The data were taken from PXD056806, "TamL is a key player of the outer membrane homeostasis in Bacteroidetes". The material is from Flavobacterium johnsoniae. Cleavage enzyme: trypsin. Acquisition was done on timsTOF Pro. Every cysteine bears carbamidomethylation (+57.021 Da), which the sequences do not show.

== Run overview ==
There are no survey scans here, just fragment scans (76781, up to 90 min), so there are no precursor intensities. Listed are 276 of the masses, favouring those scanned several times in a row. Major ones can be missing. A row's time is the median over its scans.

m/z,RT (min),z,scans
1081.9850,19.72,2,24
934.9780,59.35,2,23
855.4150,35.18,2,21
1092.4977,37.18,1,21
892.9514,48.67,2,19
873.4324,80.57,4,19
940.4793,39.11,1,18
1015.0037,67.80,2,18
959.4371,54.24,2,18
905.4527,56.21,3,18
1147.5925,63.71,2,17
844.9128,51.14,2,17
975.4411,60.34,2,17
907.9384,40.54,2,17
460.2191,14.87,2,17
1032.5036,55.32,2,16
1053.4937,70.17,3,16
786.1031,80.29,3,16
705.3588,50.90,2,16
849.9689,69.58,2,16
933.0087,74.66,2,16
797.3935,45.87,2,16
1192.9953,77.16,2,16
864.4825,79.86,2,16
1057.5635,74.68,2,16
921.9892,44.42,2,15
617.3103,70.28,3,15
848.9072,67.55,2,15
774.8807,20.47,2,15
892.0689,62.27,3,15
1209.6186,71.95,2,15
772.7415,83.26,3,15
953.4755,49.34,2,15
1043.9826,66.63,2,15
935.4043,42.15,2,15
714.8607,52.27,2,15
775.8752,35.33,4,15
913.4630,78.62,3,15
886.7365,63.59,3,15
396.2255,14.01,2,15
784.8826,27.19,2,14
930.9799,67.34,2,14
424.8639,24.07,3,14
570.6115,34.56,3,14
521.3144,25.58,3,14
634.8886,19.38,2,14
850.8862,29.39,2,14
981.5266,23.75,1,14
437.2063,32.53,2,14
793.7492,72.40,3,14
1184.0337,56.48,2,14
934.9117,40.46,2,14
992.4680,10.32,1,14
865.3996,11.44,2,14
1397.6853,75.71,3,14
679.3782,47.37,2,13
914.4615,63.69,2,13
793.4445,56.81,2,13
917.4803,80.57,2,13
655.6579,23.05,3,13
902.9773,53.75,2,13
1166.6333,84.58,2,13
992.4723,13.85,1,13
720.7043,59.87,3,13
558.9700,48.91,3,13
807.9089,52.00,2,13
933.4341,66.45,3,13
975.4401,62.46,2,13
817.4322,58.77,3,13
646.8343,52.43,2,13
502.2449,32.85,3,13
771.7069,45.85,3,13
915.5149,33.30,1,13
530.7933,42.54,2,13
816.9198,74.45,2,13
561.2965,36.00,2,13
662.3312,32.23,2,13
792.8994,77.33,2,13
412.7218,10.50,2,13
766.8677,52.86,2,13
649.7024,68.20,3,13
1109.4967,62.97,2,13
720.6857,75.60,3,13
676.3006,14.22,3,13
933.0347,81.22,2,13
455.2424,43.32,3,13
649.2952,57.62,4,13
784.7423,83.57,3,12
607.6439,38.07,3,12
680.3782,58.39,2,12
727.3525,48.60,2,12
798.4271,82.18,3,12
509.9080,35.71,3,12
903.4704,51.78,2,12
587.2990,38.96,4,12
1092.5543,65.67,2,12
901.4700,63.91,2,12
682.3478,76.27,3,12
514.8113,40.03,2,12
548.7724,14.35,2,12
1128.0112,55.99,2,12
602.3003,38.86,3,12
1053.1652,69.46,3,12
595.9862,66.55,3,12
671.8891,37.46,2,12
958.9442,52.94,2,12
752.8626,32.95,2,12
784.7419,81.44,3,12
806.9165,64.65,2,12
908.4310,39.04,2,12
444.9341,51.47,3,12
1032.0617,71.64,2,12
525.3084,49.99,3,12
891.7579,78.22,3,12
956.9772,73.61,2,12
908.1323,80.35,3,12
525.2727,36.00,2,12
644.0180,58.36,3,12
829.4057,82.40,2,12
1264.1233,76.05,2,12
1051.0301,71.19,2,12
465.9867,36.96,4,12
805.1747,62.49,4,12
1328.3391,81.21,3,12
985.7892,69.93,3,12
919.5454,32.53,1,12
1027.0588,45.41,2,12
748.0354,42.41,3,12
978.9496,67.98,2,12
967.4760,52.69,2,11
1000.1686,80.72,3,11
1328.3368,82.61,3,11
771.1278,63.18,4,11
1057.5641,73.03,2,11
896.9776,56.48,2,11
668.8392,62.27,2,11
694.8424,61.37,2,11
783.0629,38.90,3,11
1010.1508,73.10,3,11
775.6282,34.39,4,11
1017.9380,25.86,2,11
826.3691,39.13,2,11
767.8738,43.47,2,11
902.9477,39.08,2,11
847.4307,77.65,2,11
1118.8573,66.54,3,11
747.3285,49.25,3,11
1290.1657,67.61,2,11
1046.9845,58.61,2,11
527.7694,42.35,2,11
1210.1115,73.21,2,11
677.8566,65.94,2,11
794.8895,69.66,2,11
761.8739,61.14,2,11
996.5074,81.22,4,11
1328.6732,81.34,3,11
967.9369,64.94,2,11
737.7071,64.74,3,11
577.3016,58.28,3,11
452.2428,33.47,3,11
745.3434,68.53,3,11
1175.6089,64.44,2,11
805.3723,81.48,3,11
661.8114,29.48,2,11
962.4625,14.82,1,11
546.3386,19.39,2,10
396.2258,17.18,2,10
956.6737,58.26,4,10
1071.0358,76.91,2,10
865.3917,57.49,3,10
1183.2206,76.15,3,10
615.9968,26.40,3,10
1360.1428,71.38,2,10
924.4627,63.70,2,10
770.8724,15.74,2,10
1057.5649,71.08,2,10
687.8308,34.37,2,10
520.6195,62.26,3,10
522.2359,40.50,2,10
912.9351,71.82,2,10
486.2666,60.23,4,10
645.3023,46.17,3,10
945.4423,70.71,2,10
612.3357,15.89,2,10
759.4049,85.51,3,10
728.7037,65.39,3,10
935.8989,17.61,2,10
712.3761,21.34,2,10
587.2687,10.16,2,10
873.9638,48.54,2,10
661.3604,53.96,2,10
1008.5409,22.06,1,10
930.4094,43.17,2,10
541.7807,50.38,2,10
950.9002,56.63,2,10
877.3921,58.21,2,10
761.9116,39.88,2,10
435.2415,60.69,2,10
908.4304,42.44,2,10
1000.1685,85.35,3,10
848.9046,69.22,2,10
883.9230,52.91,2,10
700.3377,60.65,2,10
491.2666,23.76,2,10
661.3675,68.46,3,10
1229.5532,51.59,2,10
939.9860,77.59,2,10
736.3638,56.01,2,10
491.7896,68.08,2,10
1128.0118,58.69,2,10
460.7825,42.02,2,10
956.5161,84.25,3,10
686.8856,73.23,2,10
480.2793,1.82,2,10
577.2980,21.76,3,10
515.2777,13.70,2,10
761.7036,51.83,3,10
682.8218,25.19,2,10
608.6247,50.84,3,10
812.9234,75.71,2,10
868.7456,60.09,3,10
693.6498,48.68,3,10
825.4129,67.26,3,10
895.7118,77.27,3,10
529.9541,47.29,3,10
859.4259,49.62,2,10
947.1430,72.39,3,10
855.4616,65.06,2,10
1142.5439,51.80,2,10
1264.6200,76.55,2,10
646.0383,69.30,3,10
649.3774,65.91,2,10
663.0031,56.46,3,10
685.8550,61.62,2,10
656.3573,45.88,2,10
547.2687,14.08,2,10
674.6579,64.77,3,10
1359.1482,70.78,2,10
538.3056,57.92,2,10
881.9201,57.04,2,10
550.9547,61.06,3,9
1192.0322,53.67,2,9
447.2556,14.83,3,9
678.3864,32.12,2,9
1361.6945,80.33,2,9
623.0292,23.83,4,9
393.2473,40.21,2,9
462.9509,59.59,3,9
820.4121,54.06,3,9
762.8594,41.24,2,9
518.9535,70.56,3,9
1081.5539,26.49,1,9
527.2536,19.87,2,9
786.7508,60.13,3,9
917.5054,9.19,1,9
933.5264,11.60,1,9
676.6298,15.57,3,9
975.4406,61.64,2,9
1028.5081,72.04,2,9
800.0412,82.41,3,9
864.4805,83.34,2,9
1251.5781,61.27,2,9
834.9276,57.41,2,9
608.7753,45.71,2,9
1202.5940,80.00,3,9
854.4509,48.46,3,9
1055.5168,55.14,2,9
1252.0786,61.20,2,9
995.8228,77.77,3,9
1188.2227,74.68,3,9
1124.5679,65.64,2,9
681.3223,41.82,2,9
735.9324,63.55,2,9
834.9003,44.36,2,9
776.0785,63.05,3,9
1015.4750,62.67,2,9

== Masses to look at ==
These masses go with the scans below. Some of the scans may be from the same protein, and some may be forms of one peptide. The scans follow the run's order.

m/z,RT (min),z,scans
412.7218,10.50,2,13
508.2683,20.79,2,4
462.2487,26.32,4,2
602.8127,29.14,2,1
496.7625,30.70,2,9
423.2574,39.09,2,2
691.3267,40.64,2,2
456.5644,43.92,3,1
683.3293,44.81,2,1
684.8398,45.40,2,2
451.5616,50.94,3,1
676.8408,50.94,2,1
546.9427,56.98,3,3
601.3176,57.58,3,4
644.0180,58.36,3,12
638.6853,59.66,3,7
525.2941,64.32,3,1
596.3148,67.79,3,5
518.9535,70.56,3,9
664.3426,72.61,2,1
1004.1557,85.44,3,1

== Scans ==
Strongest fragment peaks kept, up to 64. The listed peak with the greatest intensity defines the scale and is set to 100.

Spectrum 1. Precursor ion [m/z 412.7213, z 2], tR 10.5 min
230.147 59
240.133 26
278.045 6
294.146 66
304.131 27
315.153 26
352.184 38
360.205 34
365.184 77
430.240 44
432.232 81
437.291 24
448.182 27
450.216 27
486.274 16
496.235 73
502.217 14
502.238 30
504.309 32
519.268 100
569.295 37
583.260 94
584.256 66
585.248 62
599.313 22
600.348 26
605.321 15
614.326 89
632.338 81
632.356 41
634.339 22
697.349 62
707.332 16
Peak identities:
  294.146 y2
  365.184 y3
  496.235 y4
  583.260 y5
Top candidate: KISMAM[+15.9949]K (0.95)
Protein: Small ribosomal subunit protein uS7 (rpsG, A5FMY4)

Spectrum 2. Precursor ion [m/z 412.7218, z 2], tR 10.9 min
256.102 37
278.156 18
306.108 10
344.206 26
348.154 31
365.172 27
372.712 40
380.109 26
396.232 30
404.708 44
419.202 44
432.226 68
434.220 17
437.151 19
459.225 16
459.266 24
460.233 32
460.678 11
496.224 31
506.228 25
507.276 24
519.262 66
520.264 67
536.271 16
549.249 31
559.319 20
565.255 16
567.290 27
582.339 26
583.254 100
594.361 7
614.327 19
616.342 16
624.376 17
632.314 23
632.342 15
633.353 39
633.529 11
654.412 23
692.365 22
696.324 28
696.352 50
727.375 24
Peak identities:
  278.156 y2
  496.224 y4
  583.254 y5
  696.352 y6
  432.226 y4-CH4SO
  519.262 y5-CH4SO
  565.255 y5-H2O
  632.342 y6-CH4SO
  459.225 b4-NH3
Top candidate: KISM[+15.9949]AMK (0.60) / KISMAM[+15.9949]K (0.40)
These differ only in where the modification sits.
Protein: Small ribosomal subunit protein uS7 (rpsG, A5FMY4)

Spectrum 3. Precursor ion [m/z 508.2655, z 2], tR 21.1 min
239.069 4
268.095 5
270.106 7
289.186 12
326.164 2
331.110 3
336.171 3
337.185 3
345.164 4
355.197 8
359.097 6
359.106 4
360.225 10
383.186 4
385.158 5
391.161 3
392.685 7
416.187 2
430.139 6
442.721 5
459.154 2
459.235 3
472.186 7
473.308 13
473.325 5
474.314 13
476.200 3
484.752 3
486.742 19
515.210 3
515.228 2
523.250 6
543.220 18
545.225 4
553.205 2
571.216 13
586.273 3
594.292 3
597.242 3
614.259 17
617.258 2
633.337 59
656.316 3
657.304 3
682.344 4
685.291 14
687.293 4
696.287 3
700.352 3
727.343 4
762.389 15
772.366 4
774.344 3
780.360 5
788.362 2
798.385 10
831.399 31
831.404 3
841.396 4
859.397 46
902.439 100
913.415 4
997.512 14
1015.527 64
Peak identities:
  289.186 y3
  360.225 y4
  473.308 y5
  633.337 y6
  762.389 y7
  831.404 y8
  902.439 y9
  383.186 b4
  543.220 b5
  656.316 b6
  727.343 b7
  798.385 b8
  442.721 y9-H2O++
  780.360 b8-H2O
  355.197 a4
  515.228 a5
  1015.527 parent
  270.106 internal AS[-18.0106]E
  430.139 internal AS[-18.0106]EC
  472.186 internal S[-18.0106]ECL
Top candidate: LAS[-18.0106]ECLAAAK (0.85) / none of these (0.15)
Protein: Small ribosomal subunit protein uS7 (rpsG, A5FMY4)

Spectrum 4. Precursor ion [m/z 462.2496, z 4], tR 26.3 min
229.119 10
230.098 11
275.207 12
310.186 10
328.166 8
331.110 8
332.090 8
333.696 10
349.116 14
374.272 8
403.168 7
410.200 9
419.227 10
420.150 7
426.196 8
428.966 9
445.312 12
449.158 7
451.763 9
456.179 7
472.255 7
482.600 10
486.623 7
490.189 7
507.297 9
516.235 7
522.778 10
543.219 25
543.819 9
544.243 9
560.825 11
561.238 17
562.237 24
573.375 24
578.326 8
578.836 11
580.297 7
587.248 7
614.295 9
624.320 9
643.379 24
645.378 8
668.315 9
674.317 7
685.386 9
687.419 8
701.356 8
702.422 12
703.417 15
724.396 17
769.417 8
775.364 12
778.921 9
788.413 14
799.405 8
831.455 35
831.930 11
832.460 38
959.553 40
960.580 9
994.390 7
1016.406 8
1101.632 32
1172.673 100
Peak identities:
  275.207 y2
  374.272 y3
  445.312 y4
  573.375 y6
  702.422 y7
  831.455 y8
  959.553 y9
  1101.632 y11
  1172.673 y12
  643.379 y13++
  482.600 y14+++
  561.238 b5
  674.317 b6
  685.386 y7-NH3
  578.326 y12-NH3++
  778.921 y15-H2O++
  543.219 b5-H2O
  403.168 internal ECL
  832.460 y8 isotope
Top candidate: LASECLAAAKEEGAAVKK (0.99)
Protein: Small ribosomal subunit protein uS7 (rpsG, A5FMY4)

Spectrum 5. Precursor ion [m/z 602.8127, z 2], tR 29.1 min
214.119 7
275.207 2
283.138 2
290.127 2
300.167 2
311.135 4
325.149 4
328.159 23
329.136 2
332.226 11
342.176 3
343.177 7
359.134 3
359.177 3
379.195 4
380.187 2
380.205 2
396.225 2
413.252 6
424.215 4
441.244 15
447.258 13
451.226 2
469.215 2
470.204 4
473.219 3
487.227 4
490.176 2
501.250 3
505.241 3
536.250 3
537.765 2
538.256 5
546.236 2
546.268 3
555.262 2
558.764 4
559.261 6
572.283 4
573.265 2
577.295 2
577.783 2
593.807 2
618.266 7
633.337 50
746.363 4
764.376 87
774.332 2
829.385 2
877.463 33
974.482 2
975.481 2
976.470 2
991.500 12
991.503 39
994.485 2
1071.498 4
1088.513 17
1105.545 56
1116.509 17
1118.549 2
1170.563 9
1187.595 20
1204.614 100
Peak identities:
  275.207 y2
  332.226 y3
  447.258 y4
  633.337 y5
  764.376 y6
  877.463 y7
  991.503 y8
  1105.545 y9
  214.119 b2
  328.159 b3
  441.244 b4
  572.283 b5
  746.363 y6-H2O
  974.482 y8-NH3
  1088.513 y9-NH3
  311.135 b3-NH3
  424.215 b4-NH3
  555.262 b5-NH3
  300.167 a3
  413.252 a4
  593.807 parent-H2O++
  1204.614 parent
  342.176 internal NNL
  359.134 internal WDG
  359.177 internal NLM
  473.219 internal NNLM
  487.227 internal WDGK
  490.176 internal MWDG
  546.236 internal LMWD
  975.481 y8-NH3 isotope
Top candidate: VNNLMWDGKK (0.99)
Protein: Small ribosomal subunit protein uS7 (rpsG, A5FMY4)

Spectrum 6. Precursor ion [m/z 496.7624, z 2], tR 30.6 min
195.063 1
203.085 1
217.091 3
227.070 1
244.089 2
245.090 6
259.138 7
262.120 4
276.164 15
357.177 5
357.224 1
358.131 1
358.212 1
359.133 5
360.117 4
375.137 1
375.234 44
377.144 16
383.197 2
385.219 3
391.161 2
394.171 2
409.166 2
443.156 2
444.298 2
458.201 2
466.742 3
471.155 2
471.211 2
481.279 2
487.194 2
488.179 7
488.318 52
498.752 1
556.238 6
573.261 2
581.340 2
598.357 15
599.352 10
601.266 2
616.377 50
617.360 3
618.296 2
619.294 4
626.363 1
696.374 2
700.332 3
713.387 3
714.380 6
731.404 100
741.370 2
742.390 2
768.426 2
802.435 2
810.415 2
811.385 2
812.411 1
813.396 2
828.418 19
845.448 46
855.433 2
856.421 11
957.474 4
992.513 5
Peak identities:
  276.164 y2
  375.234 y3
  488.318 y4
  616.377 y5
  731.404 y6
  845.448 y7
  262.120 b2
  377.144 b3
  259.138 y2-NH3
  357.224 y3-H2O
  358.212 y3-NH3
  599.352 y5-NH3
  713.387 y6-H2O
  714.380 y6-NH3
  828.418 y7-NH3
  245.090 b2-NH3
  359.133 b3-H2O
  360.117 b3-NH3
  487.194 b4-H2O
  488.179 b4-NH3
  601.266 b5-NH3
  700.332 b6-NH3
  992.513 parent
  357.177 internal DQL
Top candidate: FNDQLVTR (0.99)
Protein: Small ribosomal subunit protein uS7 (rpsG, A5FMY4)

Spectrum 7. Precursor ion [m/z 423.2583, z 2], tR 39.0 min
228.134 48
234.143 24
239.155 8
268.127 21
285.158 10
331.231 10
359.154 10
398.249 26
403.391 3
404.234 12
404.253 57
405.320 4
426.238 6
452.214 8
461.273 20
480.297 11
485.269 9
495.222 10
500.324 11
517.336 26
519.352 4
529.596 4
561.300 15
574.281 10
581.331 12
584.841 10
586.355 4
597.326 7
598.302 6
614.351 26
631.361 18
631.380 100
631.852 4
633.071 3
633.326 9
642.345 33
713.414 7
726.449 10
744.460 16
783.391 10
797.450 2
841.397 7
Peak identities:
  234.143 y2
  404.253 y4
  517.336 y5
  631.380 y6
  744.460 y7
  614.351 y6-NH3
  726.449 y7-H2O
  285.158 internal NIG
Top candidate: TLNIGISK (0.99)
Protein: Outer membrane protein beta-barrel domain-containing protein (Fjoh_0417, A5FMW9)

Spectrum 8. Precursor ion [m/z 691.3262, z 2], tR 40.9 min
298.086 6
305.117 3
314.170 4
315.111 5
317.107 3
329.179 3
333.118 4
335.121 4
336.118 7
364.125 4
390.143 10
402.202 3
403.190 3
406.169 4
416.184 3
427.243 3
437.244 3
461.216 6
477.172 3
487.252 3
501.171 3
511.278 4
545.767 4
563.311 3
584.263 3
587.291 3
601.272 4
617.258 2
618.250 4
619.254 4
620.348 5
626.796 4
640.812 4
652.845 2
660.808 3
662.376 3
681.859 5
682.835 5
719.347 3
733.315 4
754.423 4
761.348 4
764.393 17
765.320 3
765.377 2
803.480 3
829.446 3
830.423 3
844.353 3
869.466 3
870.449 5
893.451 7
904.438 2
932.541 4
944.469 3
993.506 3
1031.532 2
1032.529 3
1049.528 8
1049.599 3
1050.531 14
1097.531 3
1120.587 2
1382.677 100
Peak identities:
  620.348 y5
  764.393 y7
  893.451 y8
  1049.528 y10
  1120.587 y11
  333.118 b3
  390.143 b4
  618.250 b6
  1031.532 y10-H2O
  315.111 b3-H2O
  1032.529 y10-H2O isotope
Top candidate: CTAGVEGSIM[+15.9949]NVK (0.99)
Protein: Outer membrane protein beta-barrel domain-containing protein (Fjoh_0417, A5FMW9)

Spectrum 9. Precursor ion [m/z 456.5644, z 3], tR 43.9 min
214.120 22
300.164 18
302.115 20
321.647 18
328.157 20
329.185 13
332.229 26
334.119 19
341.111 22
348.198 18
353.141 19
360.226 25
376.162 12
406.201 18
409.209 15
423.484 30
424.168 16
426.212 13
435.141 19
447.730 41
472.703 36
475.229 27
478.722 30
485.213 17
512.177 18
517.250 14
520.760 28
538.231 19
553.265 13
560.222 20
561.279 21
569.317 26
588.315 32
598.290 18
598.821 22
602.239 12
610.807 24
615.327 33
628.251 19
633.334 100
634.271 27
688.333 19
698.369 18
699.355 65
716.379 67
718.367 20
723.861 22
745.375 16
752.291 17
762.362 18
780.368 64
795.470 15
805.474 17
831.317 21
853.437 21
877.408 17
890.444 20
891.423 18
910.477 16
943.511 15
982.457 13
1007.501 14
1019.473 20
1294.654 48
Peak identities:
  332.229 y3
  633.334 y5
  780.368 y6
  1007.501 y8
  561.279 y9++
  610.807 y10++
  475.229 b4
  588.315 b5
  615.327 y5-H2O
  762.362 y6-H2O
Top candidate: FVNNLM[+15.9949]WDGKK (0.99)
Protein: Small ribosomal subunit protein uS7 (rpsG, A5FMY4)

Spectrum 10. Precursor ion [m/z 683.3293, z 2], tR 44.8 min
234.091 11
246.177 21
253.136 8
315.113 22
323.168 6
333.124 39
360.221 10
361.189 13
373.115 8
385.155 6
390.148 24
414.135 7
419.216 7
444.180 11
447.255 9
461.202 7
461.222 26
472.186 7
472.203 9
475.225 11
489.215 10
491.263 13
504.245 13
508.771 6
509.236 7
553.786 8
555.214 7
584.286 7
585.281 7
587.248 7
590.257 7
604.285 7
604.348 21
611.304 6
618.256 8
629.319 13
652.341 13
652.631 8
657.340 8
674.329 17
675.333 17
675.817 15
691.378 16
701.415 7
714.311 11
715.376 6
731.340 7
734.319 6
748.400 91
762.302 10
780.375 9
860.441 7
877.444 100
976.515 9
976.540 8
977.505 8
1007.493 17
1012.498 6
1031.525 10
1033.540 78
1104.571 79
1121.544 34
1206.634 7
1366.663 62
Compared with scan 8, the neutral mass is about 15.99 Da lighter. The peaks in common include scan 8's b3, b4 and b6. Moved by the same mass: scan 8's y5 to 604.348, y7 to 748.400, y8 to 877.444, y10 to 1033.540, y11 to 1104.571.
Peak identities:
  246.177 y2
  360.221 y3
  491.263 y4
  604.348 y5
  691.378 y6
  748.400 y7
  877.444 y8
  976.515 y9
  1033.540 y10
  1104.571 y11
  333.124 b3
  390.148 b4
  489.215 b5
  618.256 b6
  762.302 b8
  315.113 b3-H2O
  234.091 a2
  590.257 a6
  734.319 a8
  674.329 parent-H2O++
Top candidate: CTAGVEGSIMNVK (0.99)
Protein: Outer membrane protein beta-barrel domain-containing protein (Fjoh_0417, A5FMW9)

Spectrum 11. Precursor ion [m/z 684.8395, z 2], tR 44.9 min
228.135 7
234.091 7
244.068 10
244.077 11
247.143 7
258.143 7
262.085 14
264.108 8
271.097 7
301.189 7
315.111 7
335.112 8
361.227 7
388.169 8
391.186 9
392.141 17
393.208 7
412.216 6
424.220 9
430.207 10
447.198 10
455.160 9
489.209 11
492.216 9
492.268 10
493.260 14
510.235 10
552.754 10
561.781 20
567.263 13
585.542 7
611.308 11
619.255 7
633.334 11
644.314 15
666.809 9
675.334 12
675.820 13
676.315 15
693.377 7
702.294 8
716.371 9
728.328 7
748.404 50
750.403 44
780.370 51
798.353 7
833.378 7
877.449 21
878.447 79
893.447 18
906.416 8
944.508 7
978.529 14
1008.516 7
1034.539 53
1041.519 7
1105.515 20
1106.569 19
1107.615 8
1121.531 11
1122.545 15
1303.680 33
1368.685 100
Peak identities:
  633.334 y5
  780.370 y6
  893.447 y7
  1122.545 y9
  611.308 y10++
  247.143 b2
  716.371 y6-CH4SO
  1105.515 y9-NH3
  552.754 y9-H2O++
  675.820 parent-H2O++
  676.315 parent-NH3++
Top candidate: FVNN[+0.9840]LM[+15.9949]WDGKK (0.45) / FVN[+0.9840]NLM[+15.9949]WDGKK (0.40) / FVNNLM[+15.9949]WDGKK as its M+1 isotope (0.15)
Protein: Small ribosomal subunit protein uS7 (rpsG, A5FMY4)

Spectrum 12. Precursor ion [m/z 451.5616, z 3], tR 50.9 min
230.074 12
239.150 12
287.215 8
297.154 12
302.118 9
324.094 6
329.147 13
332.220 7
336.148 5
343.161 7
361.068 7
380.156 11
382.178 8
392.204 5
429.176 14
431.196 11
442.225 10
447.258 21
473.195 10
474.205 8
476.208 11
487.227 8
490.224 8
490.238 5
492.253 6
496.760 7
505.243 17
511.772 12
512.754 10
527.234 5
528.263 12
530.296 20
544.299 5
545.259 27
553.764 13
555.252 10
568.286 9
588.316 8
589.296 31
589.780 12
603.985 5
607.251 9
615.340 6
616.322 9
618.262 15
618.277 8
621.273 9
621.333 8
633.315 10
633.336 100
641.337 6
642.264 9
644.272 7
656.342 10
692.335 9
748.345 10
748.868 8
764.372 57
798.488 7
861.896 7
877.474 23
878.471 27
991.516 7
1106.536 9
Compared with scan 5, the neutral mass is about 148.05 Da heavier. Recurring here: scan 5's y4, y5, y6, y7 and y8. Shifted by that mass: scan 5's b3 to 476.208 (b4 here), b4 to 589.296 (b5 here).
Peak identities:
  447.258 y4
  633.336 y5
  764.372 y6
  877.474 y7
  991.516 y8
  1106.536 y9
  553.764 y9++
  476.208 b4
  589.296 b5
  545.259 y9-NH3++
  329.147 internal VN[+0.9840]N
  343.161 internal N[+0.9840]NL
  474.205 internal N[+0.9840]NLM
  487.227 internal WDGK
Top candidate: FVN[+0.9840]NLMWDGKK (0.70) / FVNN[+0.9840]LMWDGKK (0.30)
These differ only in where the modification sits.
Protein: Small ribosomal subunit protein uS7 (rpsG, A5FMY4)

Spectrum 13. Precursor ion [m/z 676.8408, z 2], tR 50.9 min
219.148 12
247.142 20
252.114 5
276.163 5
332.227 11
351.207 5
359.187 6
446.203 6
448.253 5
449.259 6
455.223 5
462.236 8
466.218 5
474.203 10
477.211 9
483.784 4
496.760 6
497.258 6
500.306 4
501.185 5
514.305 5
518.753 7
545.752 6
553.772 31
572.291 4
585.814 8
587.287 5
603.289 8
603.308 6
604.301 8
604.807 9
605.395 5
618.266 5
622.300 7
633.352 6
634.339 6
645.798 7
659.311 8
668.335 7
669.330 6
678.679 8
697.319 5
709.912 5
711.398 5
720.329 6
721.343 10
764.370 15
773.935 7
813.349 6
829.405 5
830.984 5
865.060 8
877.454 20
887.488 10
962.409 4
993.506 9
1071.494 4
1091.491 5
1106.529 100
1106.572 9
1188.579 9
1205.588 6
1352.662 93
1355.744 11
Compared with scan 5, this peptide measures about 148.06 Da heavier. Shared peaks include that scan's y3, y6 and y7. Shifted by that mass: scan 5's b5 to 720.329 (b6 here).
Peak identities:
  332.227 y3
  764.370 y6
  877.454 y7
  1106.529 y9
  553.772 y9++
  1205.588 y10
  247.142 b2
  720.329 b6
  219.148 a2
  1352.662 parent
Top candidate: FVNN[+0.9840]LMWDGKK (0.65) / FVN[+0.9840]NLMWDGKK (0.30)
These differ only in where the modification sits.
Protein: Small ribosomal subunit protein uS7 (rpsG, A5FMY4)

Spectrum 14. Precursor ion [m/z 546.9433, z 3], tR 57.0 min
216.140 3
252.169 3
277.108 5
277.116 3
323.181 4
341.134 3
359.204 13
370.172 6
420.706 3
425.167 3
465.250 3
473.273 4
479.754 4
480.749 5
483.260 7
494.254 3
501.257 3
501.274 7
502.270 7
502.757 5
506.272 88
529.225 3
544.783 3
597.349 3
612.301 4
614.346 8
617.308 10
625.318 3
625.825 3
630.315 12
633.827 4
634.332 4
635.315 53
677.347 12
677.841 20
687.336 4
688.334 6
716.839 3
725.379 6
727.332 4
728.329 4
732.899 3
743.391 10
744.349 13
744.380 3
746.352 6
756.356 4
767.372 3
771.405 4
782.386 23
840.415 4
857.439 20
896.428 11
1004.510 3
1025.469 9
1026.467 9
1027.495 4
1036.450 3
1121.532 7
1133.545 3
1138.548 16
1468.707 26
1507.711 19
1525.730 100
Peak identities:
  359.204 y3
  506.272 y4
  635.315 y5
  782.386 y6
  896.428 y7
  1025.469 y8
  1138.548 y9
  633.827 y10++
  677.347 y11++
  1468.707 y12
  1525.730 y13
  501.274 b5
  614.346 b6
  743.391 b7
  857.439 b8
  1004.510 b9
  502.757 b9++
  1133.545 b10
  617.308 y5-H2O
  1121.532 y9-NH3
  625.318 y10-NH3++
  1507.711 y13-H2O
  483.260 b5-H2O
  725.379 b7-H2O
  840.415 b8-NH3
  420.706 b8-NH3++
  473.273 a5
  277.116 internal FE
  625.825 y10-NH3++ isotope
  634.332 y10++ isotope
  1026.467 y8 isotope
Top candidate: LGDSKLENFEFSPR (0.99)
Protein: Outer membrane protein beta-barrel domain-containing protein (Fjoh_0417, A5FMW9)

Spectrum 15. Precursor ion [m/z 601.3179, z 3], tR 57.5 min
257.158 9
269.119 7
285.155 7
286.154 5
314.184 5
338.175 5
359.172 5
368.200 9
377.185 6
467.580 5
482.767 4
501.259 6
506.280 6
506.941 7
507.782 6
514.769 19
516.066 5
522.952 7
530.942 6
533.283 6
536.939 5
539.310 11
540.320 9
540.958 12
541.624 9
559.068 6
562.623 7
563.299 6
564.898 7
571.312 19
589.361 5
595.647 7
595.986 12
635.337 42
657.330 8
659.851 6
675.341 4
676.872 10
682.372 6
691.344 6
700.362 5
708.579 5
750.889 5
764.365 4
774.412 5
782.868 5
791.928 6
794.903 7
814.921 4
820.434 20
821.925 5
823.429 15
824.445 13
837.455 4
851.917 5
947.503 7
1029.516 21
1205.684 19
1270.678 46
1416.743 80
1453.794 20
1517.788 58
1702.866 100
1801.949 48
Peak identities:
  514.769 y8++
  571.312 y9++
  635.337 y10++
  1416.743 y11
  1517.788 y12
  823.429 y14++
  1702.866 y15
  285.155 b4
  774.412 b8
  482.767 y8-CH4SO++
  539.310 y9-CH4SO++
  700.362 y11-NH3++
  1453.794 y12-CH4SO
  750.889 y12-NH3++
  814.921 y14-NH3++
  257.158 a4
  595.647 parent-NH3+++
  595.986 parent-NH3+++ isotope
Top candidate: VGGATFQIPM[+15.9949]QIRPDR (0.99)
Protein: Small ribosomal subunit protein uS7 (rpsG, A5FMY4)

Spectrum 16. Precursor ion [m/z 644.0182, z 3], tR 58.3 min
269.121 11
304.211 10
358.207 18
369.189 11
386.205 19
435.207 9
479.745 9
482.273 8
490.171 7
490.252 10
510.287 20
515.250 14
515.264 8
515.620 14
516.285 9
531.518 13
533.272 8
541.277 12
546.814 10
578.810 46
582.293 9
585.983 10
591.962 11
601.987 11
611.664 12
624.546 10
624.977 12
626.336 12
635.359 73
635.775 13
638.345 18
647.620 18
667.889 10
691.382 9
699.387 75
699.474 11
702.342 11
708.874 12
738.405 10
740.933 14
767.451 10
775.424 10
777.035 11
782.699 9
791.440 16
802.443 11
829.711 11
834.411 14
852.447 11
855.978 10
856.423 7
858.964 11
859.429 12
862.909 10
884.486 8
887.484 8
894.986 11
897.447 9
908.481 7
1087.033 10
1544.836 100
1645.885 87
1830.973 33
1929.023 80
Against scan 15, this peptide measures about 128.10 Da heavier. Moved by the same mass, divided by the ion's charge: that scan's y8++ to 578.810 (y9++ here), y9++ to 635.359 (y10++ here), y10++ to 699.387 (y11++ here), y11 to 1544.836 (y12 here), y12 to 1645.885 (y13 here).
Peak identities:
  578.810 y9++
  635.359 y10++
  699.387 y11++
  1544.836 y12
  1645.885 y13
  858.964 y14++
  887.484 y15++
  1830.973 y16
  386.205 b5
  533.272 b6
  767.451 y6-NH3
  546.814 y9-CH4SO++
  515.264 b6-H2O
  358.207 a5
  638.345 parent-NH3+++
  369.189 internal RPD
  482.273 internal IRPD
Top candidate: VGGATFQIPM[+15.9949]QIRPDRK (0.99)
Protein: Small ribosomal subunit protein uS7 (rpsG, A5FMY4)

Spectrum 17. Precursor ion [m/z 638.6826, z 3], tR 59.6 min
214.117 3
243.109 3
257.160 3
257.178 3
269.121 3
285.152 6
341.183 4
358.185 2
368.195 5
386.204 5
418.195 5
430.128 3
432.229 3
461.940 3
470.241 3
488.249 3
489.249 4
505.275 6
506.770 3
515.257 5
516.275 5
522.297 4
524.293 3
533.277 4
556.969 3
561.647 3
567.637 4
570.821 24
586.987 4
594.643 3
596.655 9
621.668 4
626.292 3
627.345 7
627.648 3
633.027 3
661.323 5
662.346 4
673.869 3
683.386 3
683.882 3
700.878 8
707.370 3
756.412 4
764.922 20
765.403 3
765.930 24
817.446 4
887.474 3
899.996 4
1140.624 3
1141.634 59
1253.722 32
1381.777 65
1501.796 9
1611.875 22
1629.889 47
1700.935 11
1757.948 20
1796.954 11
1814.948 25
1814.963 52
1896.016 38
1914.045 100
Compared with scan 16, this peptide measures about 16.01 Da lighter. The peaks in common include scan 16's b5 and b6. Shifted by that mass, divided by the ion's charge: scan 16's y9++ to 570.821, y13 to 1629.889, y16 to 1814.963.
Peak identities:
  522.297 y8++
  1140.624 y9
  570.821 y9++
  1253.722 y10
  1381.777 y11
  764.922 y12++
  1629.889 y13
  1700.935 y14
  1757.948 y15
  1814.963 y16
  214.117 b3
  285.152 b4
  386.204 b5
  533.277 b6
  661.323 b7
  1611.875 y13-H2O
  1796.954 y16-H2O
  368.195 b5-H2O
  515.257 b6-H2O
  756.412 b8-H2O
  257.160 a4
  505.275 a6
  1914.045 parent
  470.241 internal QIPM
Top candidate: VGGATFQIPMQIRPDRK (0.99)
Protein: Small ribosomal subunit protein uS7 (rpsG, A5FMY4)

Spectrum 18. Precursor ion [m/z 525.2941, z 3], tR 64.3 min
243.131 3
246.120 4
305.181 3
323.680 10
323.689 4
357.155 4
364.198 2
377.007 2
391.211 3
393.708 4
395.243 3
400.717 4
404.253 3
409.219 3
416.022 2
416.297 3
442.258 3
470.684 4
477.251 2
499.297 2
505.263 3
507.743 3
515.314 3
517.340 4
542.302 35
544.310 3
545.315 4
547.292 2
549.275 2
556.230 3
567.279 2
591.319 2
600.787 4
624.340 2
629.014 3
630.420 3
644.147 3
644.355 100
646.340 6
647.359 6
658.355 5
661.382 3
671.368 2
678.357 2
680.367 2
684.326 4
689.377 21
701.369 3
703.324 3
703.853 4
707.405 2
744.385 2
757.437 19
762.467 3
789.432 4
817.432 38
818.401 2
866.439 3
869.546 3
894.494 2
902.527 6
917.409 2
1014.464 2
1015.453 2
Peak identities:
  644.355 y5
  757.437 y6
  542.302 b6
  689.377 b7
  817.432 b8
  409.219 b8++
  671.368 b7-H2O
  661.382 a7
  789.432 a8
Top candidate: RVGGATFQIPMQIR (0.85) / none of these (0.15)
Protein: Small ribosomal subunit protein uS7 (rpsG, A5FMY4)

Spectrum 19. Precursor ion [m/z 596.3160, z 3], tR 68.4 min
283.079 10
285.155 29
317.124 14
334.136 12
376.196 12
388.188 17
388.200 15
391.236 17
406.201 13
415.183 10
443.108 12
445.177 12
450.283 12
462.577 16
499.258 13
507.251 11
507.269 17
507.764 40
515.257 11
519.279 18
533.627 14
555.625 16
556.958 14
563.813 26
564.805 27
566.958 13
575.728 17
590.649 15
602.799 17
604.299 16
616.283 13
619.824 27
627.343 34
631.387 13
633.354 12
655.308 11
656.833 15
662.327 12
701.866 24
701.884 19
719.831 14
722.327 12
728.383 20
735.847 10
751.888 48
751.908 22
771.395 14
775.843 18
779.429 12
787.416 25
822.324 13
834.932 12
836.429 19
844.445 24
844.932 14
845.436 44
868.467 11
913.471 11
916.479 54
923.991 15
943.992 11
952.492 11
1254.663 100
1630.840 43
Compared with scan 15, the neutral mass is about 15.01 Da lighter. Shared peaks include that scan's b4. Moved by the same mass, divided by the ion's charge: scan 15's y8++ to 507.269, y9++ to 563.813.
Peak identities:
  916.479 y7
  507.269 y8++
  563.813 y9++
  1254.663 y10
  751.888 y12++
  787.416 y13++
  1630.840 y14
  844.445 y15++
  285.155 b4
  515.257 b6-H2O
  590.649 parent-NH3+++
Top candidate: VGGATFQIPMQ[+0.9840]IRPDR (0.90)
Protein: Small ribosomal subunit protein uS7 (rpsG, A5FMY4)

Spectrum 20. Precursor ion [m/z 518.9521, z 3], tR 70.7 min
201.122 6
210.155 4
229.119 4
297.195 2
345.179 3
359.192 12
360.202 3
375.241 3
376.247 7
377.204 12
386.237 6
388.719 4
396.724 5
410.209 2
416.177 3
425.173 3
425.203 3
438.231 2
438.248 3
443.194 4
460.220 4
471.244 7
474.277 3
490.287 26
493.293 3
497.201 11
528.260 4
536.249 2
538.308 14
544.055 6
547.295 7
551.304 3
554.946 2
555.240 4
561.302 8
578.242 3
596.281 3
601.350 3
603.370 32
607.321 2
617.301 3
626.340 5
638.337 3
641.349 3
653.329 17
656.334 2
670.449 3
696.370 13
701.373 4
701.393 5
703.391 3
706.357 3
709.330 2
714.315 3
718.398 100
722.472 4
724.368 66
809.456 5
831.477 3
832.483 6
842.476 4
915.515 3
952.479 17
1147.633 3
Peak identities:
  377.204 y3
  490.287 y4
  603.370 y5
  718.398 y6
  831.477 y7
  375.241 b3
  538.308 b4
  653.329 b5
  724.368 b6
  952.479 b8
  359.192 y3-H2O
  701.373 y6-NH3
  706.357 b6-H2O
  696.370 a6
  201.122 internal ID-CO
  229.119 internal ID
  410.209 internal VFY
  471.244 internal DIIE
  497.201 internal FYDA
Top candidate: KVFYDAIDIIETK (0.99)
Protein: Small ribosomal subunit protein uS7 (rpsG, A5FMY4)

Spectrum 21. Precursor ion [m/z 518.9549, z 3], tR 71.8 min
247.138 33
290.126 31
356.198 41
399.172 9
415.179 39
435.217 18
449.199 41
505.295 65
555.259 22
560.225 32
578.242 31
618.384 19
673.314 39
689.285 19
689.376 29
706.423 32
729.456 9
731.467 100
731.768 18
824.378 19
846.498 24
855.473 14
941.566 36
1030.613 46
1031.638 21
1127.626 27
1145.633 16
Peak identities:
  505.295 y4
  618.384 y5
  731.467 y6
  846.498 y7
  1030.613 y9
  1145.633 y10
  824.378 b7
  941.566 y8-H2O
  1127.626 y10-H2O
  415.179 internal DAID
Top candidate: VFYDAIDIIETKK (0.99)
Protein: Small ribosomal subunit protein uS7 (rpsG, A5FMY4)

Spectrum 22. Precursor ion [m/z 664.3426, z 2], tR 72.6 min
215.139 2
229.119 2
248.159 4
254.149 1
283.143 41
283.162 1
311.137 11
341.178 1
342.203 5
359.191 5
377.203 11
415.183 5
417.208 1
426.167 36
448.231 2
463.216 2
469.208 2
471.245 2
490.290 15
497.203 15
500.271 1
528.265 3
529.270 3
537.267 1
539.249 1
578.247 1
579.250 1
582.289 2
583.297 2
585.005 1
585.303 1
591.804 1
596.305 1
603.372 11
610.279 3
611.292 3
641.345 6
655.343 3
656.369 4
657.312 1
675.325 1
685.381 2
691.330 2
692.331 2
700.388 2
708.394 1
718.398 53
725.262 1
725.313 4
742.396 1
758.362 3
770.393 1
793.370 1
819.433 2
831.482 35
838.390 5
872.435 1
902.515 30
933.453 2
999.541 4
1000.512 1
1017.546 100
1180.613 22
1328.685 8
Compared with scan 20, this peptide measures about 227.16 Da lighter. Shared peaks include scan 20's y3, y4, y5, y6 and y7. Moved by the same mass: scan 20's b4 to 311.137 (b2 here), b5 to 426.167 (b3 here), b6 to 497.203 (b4 here), b8 to 725.313 (b6 here).
Peak identities:
  248.159 y2
  377.203 y3
  490.290 y4
  603.372 y5
  718.398 y6
  831.482 y7
  902.515 y8
  1017.546 y9
  1180.613 y10
  311.137 b2
  426.167 b3
  497.203 b4
  610.279 b5
  725.313 b6
  838.390 b7
  359.191 y3-H2O
  700.388 y6-H2O
  999.541 y9-H2O
  1000.512 y9-NH3
  500.271 y9-H2O++
  582.289 y10-NH3++
  283.143 a2
  469.208 a4
  655.343 parent-H2O++
  229.119 internal ID
  342.203 internal IDI
  415.183 internal DAID
  463.216 internal YDAI
  471.245 internal DIIE
Top candidate: FYDAIDIIETK (0.99)
Protein: Small ribosomal subunit protein uS7 (rpsG, A5FMY4)

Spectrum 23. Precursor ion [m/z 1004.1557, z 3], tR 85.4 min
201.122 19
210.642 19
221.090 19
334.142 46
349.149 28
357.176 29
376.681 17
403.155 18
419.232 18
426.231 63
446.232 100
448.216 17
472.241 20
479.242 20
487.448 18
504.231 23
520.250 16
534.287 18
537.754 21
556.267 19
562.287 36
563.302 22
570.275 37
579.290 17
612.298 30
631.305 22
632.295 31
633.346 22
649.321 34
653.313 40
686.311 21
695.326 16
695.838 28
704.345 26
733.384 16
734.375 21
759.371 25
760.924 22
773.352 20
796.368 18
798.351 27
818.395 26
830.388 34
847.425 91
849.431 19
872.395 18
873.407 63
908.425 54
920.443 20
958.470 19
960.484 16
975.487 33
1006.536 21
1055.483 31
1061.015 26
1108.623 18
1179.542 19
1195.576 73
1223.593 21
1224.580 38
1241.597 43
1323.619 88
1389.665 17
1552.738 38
Peak identities:
  446.232 y4
  733.384 y7
  847.425 y8
  975.487 y9
  1195.576 y11
  1323.619 y13
  562.287 b5
  649.321 b6
  908.425 b8
  1055.483 b9
  1241.597 b11
  201.122 y2-NH3
  830.388 y8-NH3
  958.470 y9-NH3
  479.242 y9-H2O++
  653.313 y13-H2O++
  334.142 b3-H2O
  631.305 b6-H2O
  759.371 b7-H2O
  1223.593 b11-H2O
  1224.580 b11-NH3
  349.149 internal GYQ
  357.176 internal ADLG
  704.345 internal PLSQMF
Top candidate: YSTPLSQMFSVFADLGAGYQNTSVNNAK (0.90)
Protein: Outer membrane protein beta-barrel domain-containing protein (Fjoh_0417, A5FMW9)

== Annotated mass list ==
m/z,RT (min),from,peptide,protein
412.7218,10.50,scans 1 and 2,KISMAM[+15.9949]K,rpsG
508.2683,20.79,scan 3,LAS[-18.0106]ECLAAAK,rpsG
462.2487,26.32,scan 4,LASECLAAAKEEGAAVKK,rpsG
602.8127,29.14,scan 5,VNNLMWDGKK,rpsG
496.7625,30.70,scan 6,FNDQLVTR,rpsG
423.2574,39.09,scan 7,TLNIGISK,Outer membrane protein beta-barrel domain-containing protein (A5FMW9)
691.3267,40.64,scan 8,CTAGVEGSIM[+15.9949]NVK,Outer membrane protein beta-barrel domain-containing protein (A5FMW9)
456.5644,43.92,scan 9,FVNNLM[+15.9949]WDGKK,rpsG
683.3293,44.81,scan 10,CTAGVEGSIMNVK,Outer membrane protein beta-barrel domain-containing protein (A5FMW9)
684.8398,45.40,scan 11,FVNN[+0.9840]LM[+15.9949]WDGKK (modification uncertain),rpsG
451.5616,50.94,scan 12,FVN[+0.9840]NLMWDGKK (site uncertain),rpsG
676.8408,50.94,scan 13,FVNN[+0.9840]LMWDGKK (site uncertain),rpsG
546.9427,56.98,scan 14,LGDSKLENFEFSPR,Outer membrane protein beta-barrel domain-containing protein (A5FMW9)
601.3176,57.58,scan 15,VGGATFQIPM[+15.9949]QIRPDR,rpsG
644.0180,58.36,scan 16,VGGATFQIPM[+15.9949]QIRPDRK,rpsG
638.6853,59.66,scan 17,VGGATFQIPMQIRPDRK,rpsG
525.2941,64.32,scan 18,RVGGATFQIPMQIR,rpsG
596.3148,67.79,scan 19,VGGATFQIPMQ[+0.9840]IRPDR,rpsG
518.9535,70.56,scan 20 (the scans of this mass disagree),KVFYDAIDIIETK,rpsG
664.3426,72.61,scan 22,FYDAIDIIETK,rpsG
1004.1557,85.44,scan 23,YSTPLSQMFSVFADLGAGYQNTSVNNAK,Outer membrane protein beta-barrel domain-containing protein (A5FMW9)

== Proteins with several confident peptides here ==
- Scans 1, 2, 3, 4, 5, 6, 9, 11, 12, 13, 15, 16, 17, 18, 19, 20, 21 and 22: 12 peptides of Small ribosomal subunit protein uS7 (rpsG, A5FMY4). These scans cover residues 17-35, 40-53, 81-104 and 122-139 of its 158 residues.
- Scans 7, 8, 10, 14 and 23: 4 peptides of Outer membrane protein beta-barrel domain-containing protein (Fjoh_0417, A5FMW9). These scans cover residues 36-49, 58-70, 88-115 and 165-172 of its 176 residues.